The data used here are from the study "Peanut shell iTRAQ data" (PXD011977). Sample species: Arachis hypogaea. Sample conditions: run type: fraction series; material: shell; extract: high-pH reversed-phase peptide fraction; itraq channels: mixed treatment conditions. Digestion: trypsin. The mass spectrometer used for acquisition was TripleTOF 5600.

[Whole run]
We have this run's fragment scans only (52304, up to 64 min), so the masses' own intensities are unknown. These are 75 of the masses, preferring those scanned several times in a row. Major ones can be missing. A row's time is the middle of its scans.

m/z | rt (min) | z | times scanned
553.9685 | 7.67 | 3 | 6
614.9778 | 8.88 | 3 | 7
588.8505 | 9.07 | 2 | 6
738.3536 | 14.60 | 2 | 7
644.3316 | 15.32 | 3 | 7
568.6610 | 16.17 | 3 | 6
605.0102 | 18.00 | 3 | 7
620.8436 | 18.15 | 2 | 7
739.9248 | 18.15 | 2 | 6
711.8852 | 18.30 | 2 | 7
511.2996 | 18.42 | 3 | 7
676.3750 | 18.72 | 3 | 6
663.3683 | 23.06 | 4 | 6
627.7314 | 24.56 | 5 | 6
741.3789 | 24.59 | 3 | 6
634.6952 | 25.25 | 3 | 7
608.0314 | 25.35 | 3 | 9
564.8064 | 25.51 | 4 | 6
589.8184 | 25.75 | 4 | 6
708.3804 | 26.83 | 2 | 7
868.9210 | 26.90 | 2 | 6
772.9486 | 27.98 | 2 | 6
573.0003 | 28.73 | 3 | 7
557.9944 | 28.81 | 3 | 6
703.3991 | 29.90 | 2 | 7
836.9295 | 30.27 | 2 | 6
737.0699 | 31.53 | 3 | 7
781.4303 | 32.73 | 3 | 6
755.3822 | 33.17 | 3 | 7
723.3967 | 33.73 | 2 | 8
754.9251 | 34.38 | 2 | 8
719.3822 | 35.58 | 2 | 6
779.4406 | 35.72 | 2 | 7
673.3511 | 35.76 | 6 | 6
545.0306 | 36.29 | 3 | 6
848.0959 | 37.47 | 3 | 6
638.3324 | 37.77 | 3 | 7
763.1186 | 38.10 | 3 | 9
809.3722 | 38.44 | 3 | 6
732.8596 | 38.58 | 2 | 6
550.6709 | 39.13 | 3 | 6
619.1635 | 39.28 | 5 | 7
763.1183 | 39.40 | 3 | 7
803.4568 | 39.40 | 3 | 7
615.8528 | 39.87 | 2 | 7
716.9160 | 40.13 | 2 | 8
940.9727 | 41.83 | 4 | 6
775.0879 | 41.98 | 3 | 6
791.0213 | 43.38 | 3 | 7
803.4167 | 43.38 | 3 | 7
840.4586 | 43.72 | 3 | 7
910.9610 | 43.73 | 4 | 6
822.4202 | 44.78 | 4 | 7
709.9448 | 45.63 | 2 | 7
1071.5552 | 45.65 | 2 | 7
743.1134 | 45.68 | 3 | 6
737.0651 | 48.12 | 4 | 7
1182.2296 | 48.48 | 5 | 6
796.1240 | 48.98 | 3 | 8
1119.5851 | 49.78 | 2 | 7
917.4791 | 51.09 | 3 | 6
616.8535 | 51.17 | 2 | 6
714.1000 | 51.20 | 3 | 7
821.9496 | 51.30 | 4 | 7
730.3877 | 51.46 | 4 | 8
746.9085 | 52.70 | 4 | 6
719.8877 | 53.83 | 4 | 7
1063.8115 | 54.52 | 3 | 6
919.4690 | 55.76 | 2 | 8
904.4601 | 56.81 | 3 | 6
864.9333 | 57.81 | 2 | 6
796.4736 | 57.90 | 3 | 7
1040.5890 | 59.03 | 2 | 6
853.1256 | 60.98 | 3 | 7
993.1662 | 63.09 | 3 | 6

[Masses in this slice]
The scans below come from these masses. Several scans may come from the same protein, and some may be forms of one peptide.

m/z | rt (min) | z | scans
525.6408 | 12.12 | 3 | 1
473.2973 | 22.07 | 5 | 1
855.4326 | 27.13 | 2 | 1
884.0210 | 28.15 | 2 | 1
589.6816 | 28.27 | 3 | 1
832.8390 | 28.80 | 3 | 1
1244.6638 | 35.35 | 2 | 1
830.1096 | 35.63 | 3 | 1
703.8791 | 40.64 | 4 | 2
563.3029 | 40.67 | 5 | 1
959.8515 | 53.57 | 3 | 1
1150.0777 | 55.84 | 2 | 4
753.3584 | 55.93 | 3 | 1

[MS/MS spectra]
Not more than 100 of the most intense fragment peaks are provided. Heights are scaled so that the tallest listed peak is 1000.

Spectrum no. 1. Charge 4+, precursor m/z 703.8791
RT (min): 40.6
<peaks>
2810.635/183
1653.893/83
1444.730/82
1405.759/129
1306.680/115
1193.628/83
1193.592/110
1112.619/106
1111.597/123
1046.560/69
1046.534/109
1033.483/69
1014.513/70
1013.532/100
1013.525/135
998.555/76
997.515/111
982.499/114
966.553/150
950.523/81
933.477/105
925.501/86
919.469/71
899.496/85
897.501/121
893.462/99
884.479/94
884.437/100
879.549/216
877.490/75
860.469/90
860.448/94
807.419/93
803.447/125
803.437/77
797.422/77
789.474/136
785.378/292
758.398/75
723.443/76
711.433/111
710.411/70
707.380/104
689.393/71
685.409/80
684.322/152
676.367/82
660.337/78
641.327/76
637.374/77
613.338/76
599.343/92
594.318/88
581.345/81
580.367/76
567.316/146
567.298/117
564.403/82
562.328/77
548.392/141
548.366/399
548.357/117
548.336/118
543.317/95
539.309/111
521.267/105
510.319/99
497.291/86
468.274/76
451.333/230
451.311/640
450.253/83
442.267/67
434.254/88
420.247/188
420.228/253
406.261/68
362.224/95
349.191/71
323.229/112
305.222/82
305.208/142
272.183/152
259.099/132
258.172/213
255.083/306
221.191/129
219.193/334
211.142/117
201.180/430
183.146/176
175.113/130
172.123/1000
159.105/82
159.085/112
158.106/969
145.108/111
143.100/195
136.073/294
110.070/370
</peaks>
Peak identities:
  451.311 y1
  548.366 y2
  110.070 imm H
  420.247 b1
  567.316 b2
  897.501 y5
  1306.680 b8
  539.309 a2
  711.433 y3
  1193.592 b7
  1046.534 b6
  860.448 b5
  1653.893 b11
  676.367 a3
  803.437 b4
  1046.560 y15-NH3++
Possible peptides:
* [iTRAQ8plex]-DFHVGWFIHPIVYGEYPK[iTRAQ8plex], secure
Source protein: Beta-glucosidase (Ahy_B05g075276, A0A444Z0X0)

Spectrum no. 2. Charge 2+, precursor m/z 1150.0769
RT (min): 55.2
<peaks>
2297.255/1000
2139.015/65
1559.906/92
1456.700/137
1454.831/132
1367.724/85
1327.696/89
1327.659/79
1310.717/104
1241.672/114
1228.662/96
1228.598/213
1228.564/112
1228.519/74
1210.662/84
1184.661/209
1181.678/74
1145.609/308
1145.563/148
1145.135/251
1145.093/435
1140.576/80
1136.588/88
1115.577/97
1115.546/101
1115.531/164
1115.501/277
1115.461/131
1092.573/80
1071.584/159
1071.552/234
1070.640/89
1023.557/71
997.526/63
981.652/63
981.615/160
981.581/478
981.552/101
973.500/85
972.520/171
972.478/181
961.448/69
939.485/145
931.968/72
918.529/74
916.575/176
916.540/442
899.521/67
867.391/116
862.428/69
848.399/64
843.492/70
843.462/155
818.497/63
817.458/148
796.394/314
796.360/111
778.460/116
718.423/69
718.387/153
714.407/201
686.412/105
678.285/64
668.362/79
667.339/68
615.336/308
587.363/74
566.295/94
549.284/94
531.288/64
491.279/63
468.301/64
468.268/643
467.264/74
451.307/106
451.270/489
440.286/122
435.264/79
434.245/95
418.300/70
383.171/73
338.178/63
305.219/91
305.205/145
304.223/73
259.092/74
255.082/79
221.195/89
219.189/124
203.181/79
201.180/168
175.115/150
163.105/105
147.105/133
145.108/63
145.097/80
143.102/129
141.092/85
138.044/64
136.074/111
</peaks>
Peak identities:
  468.268 b1
  451.270 y3
  796.394 y6
  615.336 b2
  1115.501 y9
  1071.552 b6
  1228.598 y10
  1184.661 b7
  714.407 b3
  843.462 b4
  1456.700 y12
  440.286 a1
  1241.672 b8
  136.074 imm Y
  686.412 a3
  434.245 y3-NH3
  566.295 y4
  1327.659 y11
  667.339 y5
  338.178 y2
Possible peptides:
* [iTRAQ8plex]-YFVEEVIGFDETDLYR, secure
Source protein: Sucrose-phosphate synthase (Ahy_A01g001265, A0A445EMT6)

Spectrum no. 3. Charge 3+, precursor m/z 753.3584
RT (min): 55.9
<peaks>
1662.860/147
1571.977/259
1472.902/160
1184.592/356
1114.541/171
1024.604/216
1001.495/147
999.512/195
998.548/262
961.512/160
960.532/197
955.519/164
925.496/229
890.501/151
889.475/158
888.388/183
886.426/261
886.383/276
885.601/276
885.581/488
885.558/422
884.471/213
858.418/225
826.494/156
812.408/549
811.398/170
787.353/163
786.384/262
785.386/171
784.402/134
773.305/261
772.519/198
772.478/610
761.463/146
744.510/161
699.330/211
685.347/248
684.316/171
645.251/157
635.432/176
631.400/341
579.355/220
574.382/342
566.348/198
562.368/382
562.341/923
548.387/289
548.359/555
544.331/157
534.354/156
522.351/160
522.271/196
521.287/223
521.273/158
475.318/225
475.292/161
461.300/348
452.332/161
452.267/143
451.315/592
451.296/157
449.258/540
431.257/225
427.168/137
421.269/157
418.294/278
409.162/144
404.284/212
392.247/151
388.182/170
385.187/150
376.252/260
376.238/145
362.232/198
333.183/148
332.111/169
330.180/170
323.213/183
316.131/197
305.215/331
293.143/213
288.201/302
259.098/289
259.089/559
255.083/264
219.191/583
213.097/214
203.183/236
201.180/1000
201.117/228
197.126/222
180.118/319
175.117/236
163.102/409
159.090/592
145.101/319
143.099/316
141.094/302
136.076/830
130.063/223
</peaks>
Peak identities: nothing assigned
Possible peptides: unassigned

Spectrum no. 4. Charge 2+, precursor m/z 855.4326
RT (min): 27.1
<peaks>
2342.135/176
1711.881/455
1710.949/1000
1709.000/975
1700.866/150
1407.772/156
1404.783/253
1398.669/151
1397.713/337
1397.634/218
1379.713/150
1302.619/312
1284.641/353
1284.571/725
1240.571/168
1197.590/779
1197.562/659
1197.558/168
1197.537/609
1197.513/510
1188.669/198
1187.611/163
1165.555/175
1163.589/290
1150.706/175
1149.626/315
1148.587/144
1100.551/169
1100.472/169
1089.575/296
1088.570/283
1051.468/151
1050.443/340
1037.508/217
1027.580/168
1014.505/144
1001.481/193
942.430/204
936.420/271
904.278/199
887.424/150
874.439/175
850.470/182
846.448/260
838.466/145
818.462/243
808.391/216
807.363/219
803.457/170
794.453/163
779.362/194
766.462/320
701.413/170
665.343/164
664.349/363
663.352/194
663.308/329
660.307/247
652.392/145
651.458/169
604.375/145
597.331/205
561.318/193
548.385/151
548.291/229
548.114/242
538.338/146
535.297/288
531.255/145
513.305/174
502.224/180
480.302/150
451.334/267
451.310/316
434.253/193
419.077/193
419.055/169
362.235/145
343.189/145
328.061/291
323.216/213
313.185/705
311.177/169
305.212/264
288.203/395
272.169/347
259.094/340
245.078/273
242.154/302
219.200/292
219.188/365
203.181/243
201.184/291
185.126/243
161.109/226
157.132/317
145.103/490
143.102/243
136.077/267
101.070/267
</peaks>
Peak identities:
  1284.571 y11
  313.185 b3
  664.349 y5
  157.132 a2
  535.297 y4
  101.070 imm Q
  136.077 imm Y
  185.126 b2
  942.430 y7
  779.362 y6
  513.305 b5
  1197.558 y10
Possible peptides:
* ALQISPGTYDENVFR, probable
Source protein: mannan endo-1,4-beta-mannosidase (Ahy_A06g027237, A0A445CN38)

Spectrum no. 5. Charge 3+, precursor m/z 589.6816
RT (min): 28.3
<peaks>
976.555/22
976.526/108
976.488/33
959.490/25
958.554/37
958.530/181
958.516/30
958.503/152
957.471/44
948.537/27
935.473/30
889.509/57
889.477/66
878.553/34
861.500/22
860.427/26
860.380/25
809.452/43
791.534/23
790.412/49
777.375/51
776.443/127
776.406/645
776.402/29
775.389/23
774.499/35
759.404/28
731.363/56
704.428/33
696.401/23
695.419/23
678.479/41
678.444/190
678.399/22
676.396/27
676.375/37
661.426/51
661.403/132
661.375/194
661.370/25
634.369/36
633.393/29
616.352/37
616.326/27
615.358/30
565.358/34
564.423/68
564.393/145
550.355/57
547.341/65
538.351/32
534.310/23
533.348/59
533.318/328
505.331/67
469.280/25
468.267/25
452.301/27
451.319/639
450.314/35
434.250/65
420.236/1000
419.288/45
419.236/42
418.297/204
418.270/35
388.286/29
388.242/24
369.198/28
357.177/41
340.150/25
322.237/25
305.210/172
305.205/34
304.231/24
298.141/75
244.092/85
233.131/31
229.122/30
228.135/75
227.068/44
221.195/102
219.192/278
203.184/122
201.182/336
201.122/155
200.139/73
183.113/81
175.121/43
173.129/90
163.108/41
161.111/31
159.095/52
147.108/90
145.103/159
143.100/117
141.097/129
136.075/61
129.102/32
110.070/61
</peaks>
Peak identities:
  420.236 b1
  776.406 b4
  451.319 y1
  533.318 b2
  661.375 b3
  678.444 y3
  305.210 tag ion
  201.122 internal LS
  564.393 y2
  976.526 b6
  173.129 internal LS-CO
  244.092 internal QD
  183.113 internal LS-H2O
  228.135 internal LN
  200.139 internal LN-CO
  505.331 a2
  889.509 b5
  661.426 y3-NH3
  357.177 internal IQD
  774.499 y4-NH3
  878.553 y5
  958.516 b6-H2O
  633.393 a3
  959.490 b6-NH3
  791.534 y4
  861.500 a5
Possible peptides:
* [iTRAQ8plex]-DIQDLSLNLK[iTRAQ8plex], secure
Source protein: Sucrose-phosphate synthase (Ahy_A01g001265, A0A445EMT6)

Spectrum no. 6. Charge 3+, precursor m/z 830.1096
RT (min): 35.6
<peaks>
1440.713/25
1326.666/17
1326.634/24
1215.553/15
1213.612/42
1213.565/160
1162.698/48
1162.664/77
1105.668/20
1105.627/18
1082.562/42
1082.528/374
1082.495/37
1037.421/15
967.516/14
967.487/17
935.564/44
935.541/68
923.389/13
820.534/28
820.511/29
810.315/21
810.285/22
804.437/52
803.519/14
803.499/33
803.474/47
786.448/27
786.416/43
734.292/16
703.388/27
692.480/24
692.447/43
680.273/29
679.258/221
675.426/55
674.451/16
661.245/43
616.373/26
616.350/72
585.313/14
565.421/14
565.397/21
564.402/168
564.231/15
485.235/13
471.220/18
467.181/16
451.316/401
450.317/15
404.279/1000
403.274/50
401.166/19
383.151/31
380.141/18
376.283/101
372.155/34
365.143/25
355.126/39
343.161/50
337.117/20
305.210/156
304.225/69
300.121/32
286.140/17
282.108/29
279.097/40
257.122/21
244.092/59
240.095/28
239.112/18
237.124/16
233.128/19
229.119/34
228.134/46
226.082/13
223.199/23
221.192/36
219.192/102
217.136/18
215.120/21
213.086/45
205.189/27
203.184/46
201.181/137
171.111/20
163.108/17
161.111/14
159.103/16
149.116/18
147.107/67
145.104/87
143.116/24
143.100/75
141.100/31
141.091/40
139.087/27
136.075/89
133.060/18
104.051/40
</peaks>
Peak identities:
  404.279 b1
  451.316 y1
  1082.528 b7
  679.258 internal PDSTYD
  564.402 y2
  1213.565 b8
  305.210 tag ion
  376.283 a1
  136.075 imm Y
  1162.664 y8
  616.350 b3
  935.541 y5
  244.092 internal DQ
  675.426 y3-NH3
  804.437 b5
  343.161 internal GGLD
  228.134 internal IGG
  213.086 internal PD
  692.447 y3
  786.416 b5-H2O
  279.097 internal YD
  104.051 imm M
  229.119 internal LD
  803.499 y4-NH3
  820.511 y4
  703.388 b4
  1440.713 b11
  143.116 internal IG-CO
  257.122 internal QQ
  1105.668 y7
  171.111 internal IG
  401.166 internal PDST
  380.141 internal TYD
  286.140 internal GLD
  1326.666 b9
  674.451 y3-H2O
  564.231 internal PDSTY
  967.516 b6
  485.235 internal LDQQ
Possible peptides:
* [iTRAQ8plex]-VPDSTYDMIGGLDQQIK[iTRAQ8plex], secure
Source protein: AAA+ ATPase domain-containing protein (Ahy_A04g021650, A0A445DL53)

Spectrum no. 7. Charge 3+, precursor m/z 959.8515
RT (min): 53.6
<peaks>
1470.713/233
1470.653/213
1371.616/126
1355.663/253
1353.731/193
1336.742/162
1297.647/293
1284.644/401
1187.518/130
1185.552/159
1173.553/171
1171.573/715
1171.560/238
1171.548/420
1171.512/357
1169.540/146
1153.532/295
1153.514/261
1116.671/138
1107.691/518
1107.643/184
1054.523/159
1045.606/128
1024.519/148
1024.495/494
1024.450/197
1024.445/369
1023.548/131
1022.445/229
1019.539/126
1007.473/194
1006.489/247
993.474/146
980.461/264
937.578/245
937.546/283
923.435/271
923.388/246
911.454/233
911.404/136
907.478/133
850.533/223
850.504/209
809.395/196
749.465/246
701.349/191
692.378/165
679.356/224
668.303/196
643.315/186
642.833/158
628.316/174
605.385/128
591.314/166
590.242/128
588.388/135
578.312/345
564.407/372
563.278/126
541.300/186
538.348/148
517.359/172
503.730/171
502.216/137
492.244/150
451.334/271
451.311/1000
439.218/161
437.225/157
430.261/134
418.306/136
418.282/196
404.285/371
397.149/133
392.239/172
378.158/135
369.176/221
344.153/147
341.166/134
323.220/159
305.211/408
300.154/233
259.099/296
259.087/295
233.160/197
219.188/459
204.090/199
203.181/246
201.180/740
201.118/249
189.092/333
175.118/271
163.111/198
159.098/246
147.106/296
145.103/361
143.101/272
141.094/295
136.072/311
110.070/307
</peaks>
Peak identities:
  451.311 y1
  1107.691 y8
  1024.495 b7
  1171.548 b8
  1284.644 b9
  564.407 y2
  578.312 b3
  1153.532 b8-H2O
  923.435 b6
  1355.663 b10
  937.578 y6
  1470.713 b11
  679.356 b4
  850.533 y5
  392.239 b1
Possible peptides:
* [iTRAQ8plex]-SGETEDTFIADLSVGLSTGQIK[iTRAQ8plex] via the M+1 peak, probable
Source protein: a variant or close relative of phosphopyruvate hydratase (Ahy_B06g082926, A0A444YP26)

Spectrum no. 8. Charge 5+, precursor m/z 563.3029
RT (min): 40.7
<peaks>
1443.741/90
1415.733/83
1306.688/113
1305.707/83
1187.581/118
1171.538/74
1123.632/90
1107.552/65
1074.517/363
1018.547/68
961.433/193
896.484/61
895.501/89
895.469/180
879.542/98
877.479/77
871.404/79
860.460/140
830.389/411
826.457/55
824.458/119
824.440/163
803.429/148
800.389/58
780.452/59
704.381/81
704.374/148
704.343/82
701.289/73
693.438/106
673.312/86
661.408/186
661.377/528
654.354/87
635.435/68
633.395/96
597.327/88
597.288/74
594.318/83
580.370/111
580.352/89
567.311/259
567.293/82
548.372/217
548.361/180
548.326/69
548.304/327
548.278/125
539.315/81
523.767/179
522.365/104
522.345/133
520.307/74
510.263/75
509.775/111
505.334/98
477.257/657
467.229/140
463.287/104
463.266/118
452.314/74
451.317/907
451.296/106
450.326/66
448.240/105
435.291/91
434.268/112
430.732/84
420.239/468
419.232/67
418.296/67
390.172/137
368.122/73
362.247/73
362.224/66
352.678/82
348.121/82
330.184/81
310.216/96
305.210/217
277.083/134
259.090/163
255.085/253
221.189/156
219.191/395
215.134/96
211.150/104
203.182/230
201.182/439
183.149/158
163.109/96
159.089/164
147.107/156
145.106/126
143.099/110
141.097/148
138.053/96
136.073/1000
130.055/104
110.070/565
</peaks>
Same neutral mass as scan 1, in a different charge state and at about the same time. Recurring here: scan 1's b1, b2, b4, b5, b8, y1 and y2.
Peak identities:
  136.073 imm Y
  451.317 y1
  110.070 imm H
  420.239 b1
  567.311 b2
  548.372 y2
  523.767 b6++
  159.089 imm W
  704.374 b3
  803.429 b4
  860.460 b5
  1306.688 b8
  1443.741 b9
  430.732 b5++
  539.315 a2
Possible peptides:
* [iTRAQ8plex]-DFHVGWFIHPIVYGEYPK[iTRAQ8plex], secure
Source protein: Beta-glucosidase (Ahy_B05g075276, A0A444Z0X0)

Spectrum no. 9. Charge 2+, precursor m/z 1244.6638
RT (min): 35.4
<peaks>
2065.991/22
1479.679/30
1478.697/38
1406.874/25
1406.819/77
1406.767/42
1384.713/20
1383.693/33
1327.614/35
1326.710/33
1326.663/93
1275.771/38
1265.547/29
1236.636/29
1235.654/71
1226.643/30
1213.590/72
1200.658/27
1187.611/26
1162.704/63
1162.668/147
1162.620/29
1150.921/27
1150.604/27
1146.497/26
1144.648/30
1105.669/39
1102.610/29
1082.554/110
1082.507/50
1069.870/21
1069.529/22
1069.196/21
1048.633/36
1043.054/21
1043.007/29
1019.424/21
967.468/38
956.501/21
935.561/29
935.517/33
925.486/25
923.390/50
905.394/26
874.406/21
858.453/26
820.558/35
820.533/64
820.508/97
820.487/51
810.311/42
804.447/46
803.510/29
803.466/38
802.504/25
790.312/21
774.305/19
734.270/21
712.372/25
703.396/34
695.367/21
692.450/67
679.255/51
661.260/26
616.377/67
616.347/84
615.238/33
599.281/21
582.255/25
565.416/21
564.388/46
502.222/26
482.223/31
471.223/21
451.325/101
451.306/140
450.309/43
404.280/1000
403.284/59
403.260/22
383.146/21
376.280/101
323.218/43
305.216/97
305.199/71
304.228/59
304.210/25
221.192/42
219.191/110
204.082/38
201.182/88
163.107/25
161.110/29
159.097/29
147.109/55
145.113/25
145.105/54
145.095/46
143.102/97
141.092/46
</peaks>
The same neutral mass as scan 6, in a different charge state and at about the same time. The peaks in common include that scan's b8, b9, y1, y3, y4, y5, y7 and y8.
Peak identities:
  404.280 b1
  1162.668 y8
  1082.554 b7
  451.325 y1
  376.280 a1
  305.216 tag ion
  820.508 y4
  1326.663 b9
  1406.819 y10
  1213.590 b8
  1235.654 p-H2O++
  616.377 b3
  692.450 y3
  804.447 b5
  1105.669 y7
  1275.771 y9
  1048.633 y6
  703.396 b4
  1383.693 b10
  1144.648 y8-H2O
  1043.007 y16++
  803.510 y4-NH3
  935.561 y5
Possible peptides:
* [iTRAQ8plex]-VPDSTYDMIGGLDQQIK[iTRAQ8plex], secure
Source protein: AAA+ ATPase domain-containing protein (Ahy_A04g021650, A0A445DL53)

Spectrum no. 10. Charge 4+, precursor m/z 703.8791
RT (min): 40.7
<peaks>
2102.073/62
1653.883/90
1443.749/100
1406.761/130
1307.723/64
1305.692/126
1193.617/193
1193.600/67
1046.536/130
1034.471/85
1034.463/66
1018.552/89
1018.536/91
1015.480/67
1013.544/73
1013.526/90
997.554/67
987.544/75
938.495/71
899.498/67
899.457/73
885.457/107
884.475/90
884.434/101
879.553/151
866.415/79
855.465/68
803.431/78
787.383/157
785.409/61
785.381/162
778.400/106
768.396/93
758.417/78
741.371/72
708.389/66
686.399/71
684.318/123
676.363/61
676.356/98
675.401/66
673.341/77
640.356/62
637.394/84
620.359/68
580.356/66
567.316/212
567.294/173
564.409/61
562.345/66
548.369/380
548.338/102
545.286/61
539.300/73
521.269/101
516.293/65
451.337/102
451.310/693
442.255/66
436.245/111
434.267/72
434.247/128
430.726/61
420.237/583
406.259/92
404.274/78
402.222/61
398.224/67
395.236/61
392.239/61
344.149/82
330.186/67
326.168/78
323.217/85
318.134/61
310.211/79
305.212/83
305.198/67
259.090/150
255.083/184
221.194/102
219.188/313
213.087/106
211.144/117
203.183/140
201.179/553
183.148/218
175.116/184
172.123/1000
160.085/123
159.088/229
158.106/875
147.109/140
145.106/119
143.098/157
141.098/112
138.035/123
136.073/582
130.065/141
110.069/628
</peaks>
The same precursor as scan 1 and at about the same time. Recurring here: that scan's b1, b2, b4, b6, b7, b11, y1 and y2.
Peak identities:
  451.310 y1
  110.069 imm H
  420.237 b1
  136.073 imm Y
  548.369 y2
  567.316 b2
  1046.536 b6
  1406.761 p++
  1443.749 b9
  1018.536 a6
  1653.883 b11
  305.212 tag ion
  310.211 internal PIV
  803.431 b4
  1193.600 b7
  2102.073 b15
  430.726 b5++
  676.363 a3
  392.239 a1
  402.222 b4++
  785.409 b4-H2O
Possible peptides:
* [iTRAQ8plex]-DFHVGWFIHPIVYGEYPK[iTRAQ8plex], secure
Source protein: Beta-glucosidase (Ahy_B05g075276, A0A444Z0X0)

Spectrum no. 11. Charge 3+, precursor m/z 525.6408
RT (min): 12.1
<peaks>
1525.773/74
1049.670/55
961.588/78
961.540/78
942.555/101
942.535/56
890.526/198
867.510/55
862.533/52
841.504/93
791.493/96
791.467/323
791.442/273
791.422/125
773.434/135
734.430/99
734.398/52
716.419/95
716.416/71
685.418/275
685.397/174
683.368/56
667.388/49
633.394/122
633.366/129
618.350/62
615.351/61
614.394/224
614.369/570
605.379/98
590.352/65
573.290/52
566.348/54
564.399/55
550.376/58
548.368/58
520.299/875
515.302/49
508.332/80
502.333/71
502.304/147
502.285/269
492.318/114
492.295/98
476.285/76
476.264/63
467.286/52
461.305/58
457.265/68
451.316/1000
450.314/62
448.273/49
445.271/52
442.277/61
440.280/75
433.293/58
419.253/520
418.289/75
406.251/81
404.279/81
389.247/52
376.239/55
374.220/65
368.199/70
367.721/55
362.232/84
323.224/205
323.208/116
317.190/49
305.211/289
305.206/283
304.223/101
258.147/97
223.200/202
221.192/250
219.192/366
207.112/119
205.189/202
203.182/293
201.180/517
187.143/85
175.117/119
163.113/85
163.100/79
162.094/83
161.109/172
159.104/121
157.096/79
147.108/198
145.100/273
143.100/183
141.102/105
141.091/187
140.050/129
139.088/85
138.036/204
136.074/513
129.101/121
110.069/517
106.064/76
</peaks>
Peak identities:
  451.316 y1
  520.299 b2
  419.253 b1
  136.074 imm Y
  791.467 b5
  305.211 tag ion
  685.418 y3
  502.285 b2-H2O
  890.526 b6
  773.434 b5-H2O
  633.394 b3
  492.318 a2
  942.555 y6
  734.430 b4
  716.419 b4-H2O
  841.504 y5
  862.533 a6
Possible peptides:
* [iTRAQ8plex]-NTITGVAYK[iTRAQ8plex], probable
Source protein: mannan endo-1,4-beta-mannosidase (Ahy_A06g027237, A0A445CN38)

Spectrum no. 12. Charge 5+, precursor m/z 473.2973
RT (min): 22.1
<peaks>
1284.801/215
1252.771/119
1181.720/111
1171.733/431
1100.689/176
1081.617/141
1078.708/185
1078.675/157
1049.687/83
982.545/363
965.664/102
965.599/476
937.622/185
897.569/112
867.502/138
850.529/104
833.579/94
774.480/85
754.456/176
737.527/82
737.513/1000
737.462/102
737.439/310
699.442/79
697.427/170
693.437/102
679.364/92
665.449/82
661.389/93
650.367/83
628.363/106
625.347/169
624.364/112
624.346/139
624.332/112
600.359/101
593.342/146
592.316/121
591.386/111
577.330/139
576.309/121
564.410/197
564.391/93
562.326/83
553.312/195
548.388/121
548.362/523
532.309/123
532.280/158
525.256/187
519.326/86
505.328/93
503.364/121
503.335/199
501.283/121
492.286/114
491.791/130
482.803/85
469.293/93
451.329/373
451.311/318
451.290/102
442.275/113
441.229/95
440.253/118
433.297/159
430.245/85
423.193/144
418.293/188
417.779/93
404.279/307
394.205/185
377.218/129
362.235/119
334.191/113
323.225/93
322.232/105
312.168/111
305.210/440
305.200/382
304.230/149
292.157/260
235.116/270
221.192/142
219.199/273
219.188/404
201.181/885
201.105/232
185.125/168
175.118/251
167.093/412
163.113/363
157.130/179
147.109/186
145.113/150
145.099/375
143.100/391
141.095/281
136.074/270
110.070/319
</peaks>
Peak identities:
  737.513 b1
  548.362 y2
  965.599 b3
  305.210 tag ion
  1171.733 y8
  451.311 y1
  1284.801 y9
  937.622 a3
  1100.689 y7
  1078.675 b4
  417.779 b2++
  699.442 y10++
Possible peptides:
* [iTRAQ8plex]-K[iTRAQ8plex]PMILALARPDPK[iTRAQ8plex], secure
Source protein: Sucrose-phosphate synthase (Ahy_A01g001265, A0A445EMT6)

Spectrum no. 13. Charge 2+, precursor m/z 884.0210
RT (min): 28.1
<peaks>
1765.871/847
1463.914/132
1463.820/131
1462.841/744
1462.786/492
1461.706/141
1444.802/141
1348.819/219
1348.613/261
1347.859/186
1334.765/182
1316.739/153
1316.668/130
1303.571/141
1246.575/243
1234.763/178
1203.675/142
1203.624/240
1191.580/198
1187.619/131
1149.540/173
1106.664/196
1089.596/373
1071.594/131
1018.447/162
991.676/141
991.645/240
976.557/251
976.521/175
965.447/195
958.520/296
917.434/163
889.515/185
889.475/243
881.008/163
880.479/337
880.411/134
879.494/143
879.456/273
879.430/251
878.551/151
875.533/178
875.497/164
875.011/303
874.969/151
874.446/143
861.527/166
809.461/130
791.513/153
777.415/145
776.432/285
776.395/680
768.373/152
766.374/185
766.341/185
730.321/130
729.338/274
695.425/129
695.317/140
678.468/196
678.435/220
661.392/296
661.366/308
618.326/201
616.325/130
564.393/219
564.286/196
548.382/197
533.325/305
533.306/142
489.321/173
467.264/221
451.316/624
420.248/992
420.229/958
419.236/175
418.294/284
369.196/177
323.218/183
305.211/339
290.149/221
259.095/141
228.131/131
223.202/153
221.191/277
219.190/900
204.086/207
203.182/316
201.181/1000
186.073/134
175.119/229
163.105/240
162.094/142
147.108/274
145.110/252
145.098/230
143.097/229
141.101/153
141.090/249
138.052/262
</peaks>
The same neutral mass as scan 5, at another charge and at about the same time. The peaks in common include scan 5's b2, b4, b6, y1, y2, y3 and y5.
Peak identities:
  776.395 b4
  451.316 y1
  1089.596 b7
  305.211 tag ion
  533.325 b2
  875.011 p-H2O++
  661.392 b3
  958.520 b6-H2O
  889.475 b5
  991.645 y6
  678.435 y3
  564.393 y2
  1106.664 y7
  976.521 b6
  861.527 y5-NH3
  875.497 p-NH3++
  791.513 y4
  1316.739 b9
  878.551 y5
  1203.675 b8
  1071.594 b7-H2O
Possible peptides:
* [iTRAQ8plex]-DIQDLSLNLK[iTRAQ8plex], secure
Source protein: Sucrose-phosphate synthase (Ahy_A01g001265, A0A445EMT6)

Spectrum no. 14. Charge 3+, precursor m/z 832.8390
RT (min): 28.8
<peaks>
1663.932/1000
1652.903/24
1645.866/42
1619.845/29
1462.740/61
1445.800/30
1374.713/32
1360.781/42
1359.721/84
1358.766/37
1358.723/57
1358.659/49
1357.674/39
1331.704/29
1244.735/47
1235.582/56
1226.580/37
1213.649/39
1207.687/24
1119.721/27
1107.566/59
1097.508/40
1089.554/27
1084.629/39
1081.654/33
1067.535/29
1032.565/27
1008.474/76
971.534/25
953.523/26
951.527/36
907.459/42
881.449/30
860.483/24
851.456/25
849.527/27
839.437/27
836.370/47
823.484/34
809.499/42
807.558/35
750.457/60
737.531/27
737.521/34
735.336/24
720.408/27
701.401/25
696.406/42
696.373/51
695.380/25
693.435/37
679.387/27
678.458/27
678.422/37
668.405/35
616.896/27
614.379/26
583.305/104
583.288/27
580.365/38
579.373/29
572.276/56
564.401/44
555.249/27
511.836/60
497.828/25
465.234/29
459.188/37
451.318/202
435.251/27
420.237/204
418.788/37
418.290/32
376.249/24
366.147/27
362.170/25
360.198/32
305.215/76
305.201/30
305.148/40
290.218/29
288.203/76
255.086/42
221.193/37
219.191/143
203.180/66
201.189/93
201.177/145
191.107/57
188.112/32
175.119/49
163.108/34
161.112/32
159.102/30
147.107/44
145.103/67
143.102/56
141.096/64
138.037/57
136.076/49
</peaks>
Peak identities:
  451.318 y1
  305.215 tag ion
  511.836 b3++
  809.499 y4
  1360.781 y10-NH3
  418.788 b2++
  737.521 b1
  579.373 y2
  1119.721 b4
  616.896 b5++
  678.458 y3
  1207.687 y8
Possible peptides:
* [iTRAQ8plex]-K[iTRAQ8plex]VWPIGPTSLMVQK[iTRAQ8plex], probable
Source protein: Glycosyltransferase (Ahy_A03g011357, A0A445DQH5)

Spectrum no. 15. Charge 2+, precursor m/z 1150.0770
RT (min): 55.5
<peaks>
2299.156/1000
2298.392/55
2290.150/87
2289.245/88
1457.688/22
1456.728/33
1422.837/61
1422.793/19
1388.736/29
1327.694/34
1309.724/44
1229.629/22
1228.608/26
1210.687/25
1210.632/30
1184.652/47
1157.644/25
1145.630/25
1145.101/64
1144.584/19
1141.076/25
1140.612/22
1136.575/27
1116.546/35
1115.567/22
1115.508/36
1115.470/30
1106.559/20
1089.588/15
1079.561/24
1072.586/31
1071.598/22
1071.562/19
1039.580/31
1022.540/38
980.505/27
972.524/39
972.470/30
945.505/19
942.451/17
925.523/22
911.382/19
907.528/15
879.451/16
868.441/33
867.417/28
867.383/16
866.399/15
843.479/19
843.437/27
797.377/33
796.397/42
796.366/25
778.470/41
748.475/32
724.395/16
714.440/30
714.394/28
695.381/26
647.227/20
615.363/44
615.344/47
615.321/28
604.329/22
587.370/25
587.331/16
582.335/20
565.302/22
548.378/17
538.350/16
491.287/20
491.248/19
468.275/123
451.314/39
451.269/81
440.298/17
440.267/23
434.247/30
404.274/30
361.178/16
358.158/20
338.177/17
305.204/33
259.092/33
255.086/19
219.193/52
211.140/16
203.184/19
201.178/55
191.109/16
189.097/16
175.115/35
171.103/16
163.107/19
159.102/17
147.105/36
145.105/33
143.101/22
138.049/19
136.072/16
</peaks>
Same precursor as scan 2 and at about the same time. Recurring here: scan 2's b2, b6, b7, y2, y3, y6, y9 and y10.
Peak identities:
  2299.156 p
  468.275 b1
  451.269 y3
  615.344 b2
  1184.652 b7
  796.397 y6
  1115.508 y9
  434.247 y3-NH3
  1388.736 b9
  1228.608 y10
  1141.076 p-H2O++
  1071.562 b6
  338.177 y2
Possible peptides:
* [iTRAQ8plex]-YFVEEVIGFDETDLYR, probable
Source protein: Sucrose-phosphate synthase (Ahy_A01g001265, A0A445EMT6)

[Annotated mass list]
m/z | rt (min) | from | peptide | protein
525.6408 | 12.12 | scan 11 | [iTRAQ8plex]-NTITGVAYK[iTRAQ8plex] | mannan endo-1,4-beta-mannosidase (A0A445CN38)
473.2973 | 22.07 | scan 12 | [iTRAQ8plex]-K[iTRAQ8plex]PMILALARPDPK[iTRAQ8plex] | Sucrose-phosphate synthase (A0A445EMT6)
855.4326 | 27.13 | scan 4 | ALQISPGTYDENVFR | mannan endo-1,4-beta-mannosidase (A0A445CN38)
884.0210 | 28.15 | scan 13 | [iTRAQ8plex]-DIQDLSLNLK[iTRAQ8plex] | Sucrose-phosphate synthase (A0A445EMT6)
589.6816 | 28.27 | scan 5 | [iTRAQ8plex]-DIQDLSLNLK[iTRAQ8plex] | Sucrose-phosphate synthase (A0A445EMT6)
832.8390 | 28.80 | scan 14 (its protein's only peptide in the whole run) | [iTRAQ8plex]-K[iTRAQ8plex]VWPIGPTSLMVQK[iTRAQ8plex] | Glycosyltransferase (A0A445DQH5) (rests on one peptide)
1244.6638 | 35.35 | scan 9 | [iTRAQ8plex]-VPDSTYDMIGGLDQQIK[iTRAQ8plex] | AAA+ ATPase domain-containing protein (A0A445DL53)
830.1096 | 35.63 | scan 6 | [iTRAQ8plex]-VPDSTYDMIGGLDQQIK[iTRAQ8plex] | AAA+ ATPase domain-containing protein (A0A445DL53)
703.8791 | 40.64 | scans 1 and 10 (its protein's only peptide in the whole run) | [iTRAQ8plex]-DFHVGWFIHPIVYGEYPK[iTRAQ8plex] | Beta-glucosidase (A0A444Z0X0) (rests on one peptide)
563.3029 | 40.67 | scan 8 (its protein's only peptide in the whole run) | [iTRAQ8plex]-DFHVGWFIHPIVYGEYPK[iTRAQ8plex] | Beta-glucosidase (A0A444Z0X0) (rests on one peptide)
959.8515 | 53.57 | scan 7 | [iTRAQ8plex]-SGETEDTFIADLSVGLSTGQIK[iTRAQ8plex] via the M+1 peak | a variant or close relative of phosphopyruvate hydratase (A0A444YP26)
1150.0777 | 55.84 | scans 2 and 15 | [iTRAQ8plex]-YFVEEVIGFDETDLYR | Sucrose-phosphate synthase (A0A445EMT6)
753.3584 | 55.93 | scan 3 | unknown | -

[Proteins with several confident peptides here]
- Scans 2, 5, 12, 13 and 15: 3 peptides of Sucrose-phosphate synthase (Ahy_A01g001265, A0A445EMT6). These scans cover residues 41-56, 475-487 and 695-704 of its 1057 residues.
- Scans 4 and 11: 2 peptides of mannan endo-1,4-beta-mannosidase (Ahy_A06g027237, A0A445CN38). These scans cover residues 112-126 and 205-213 of its 422 residues.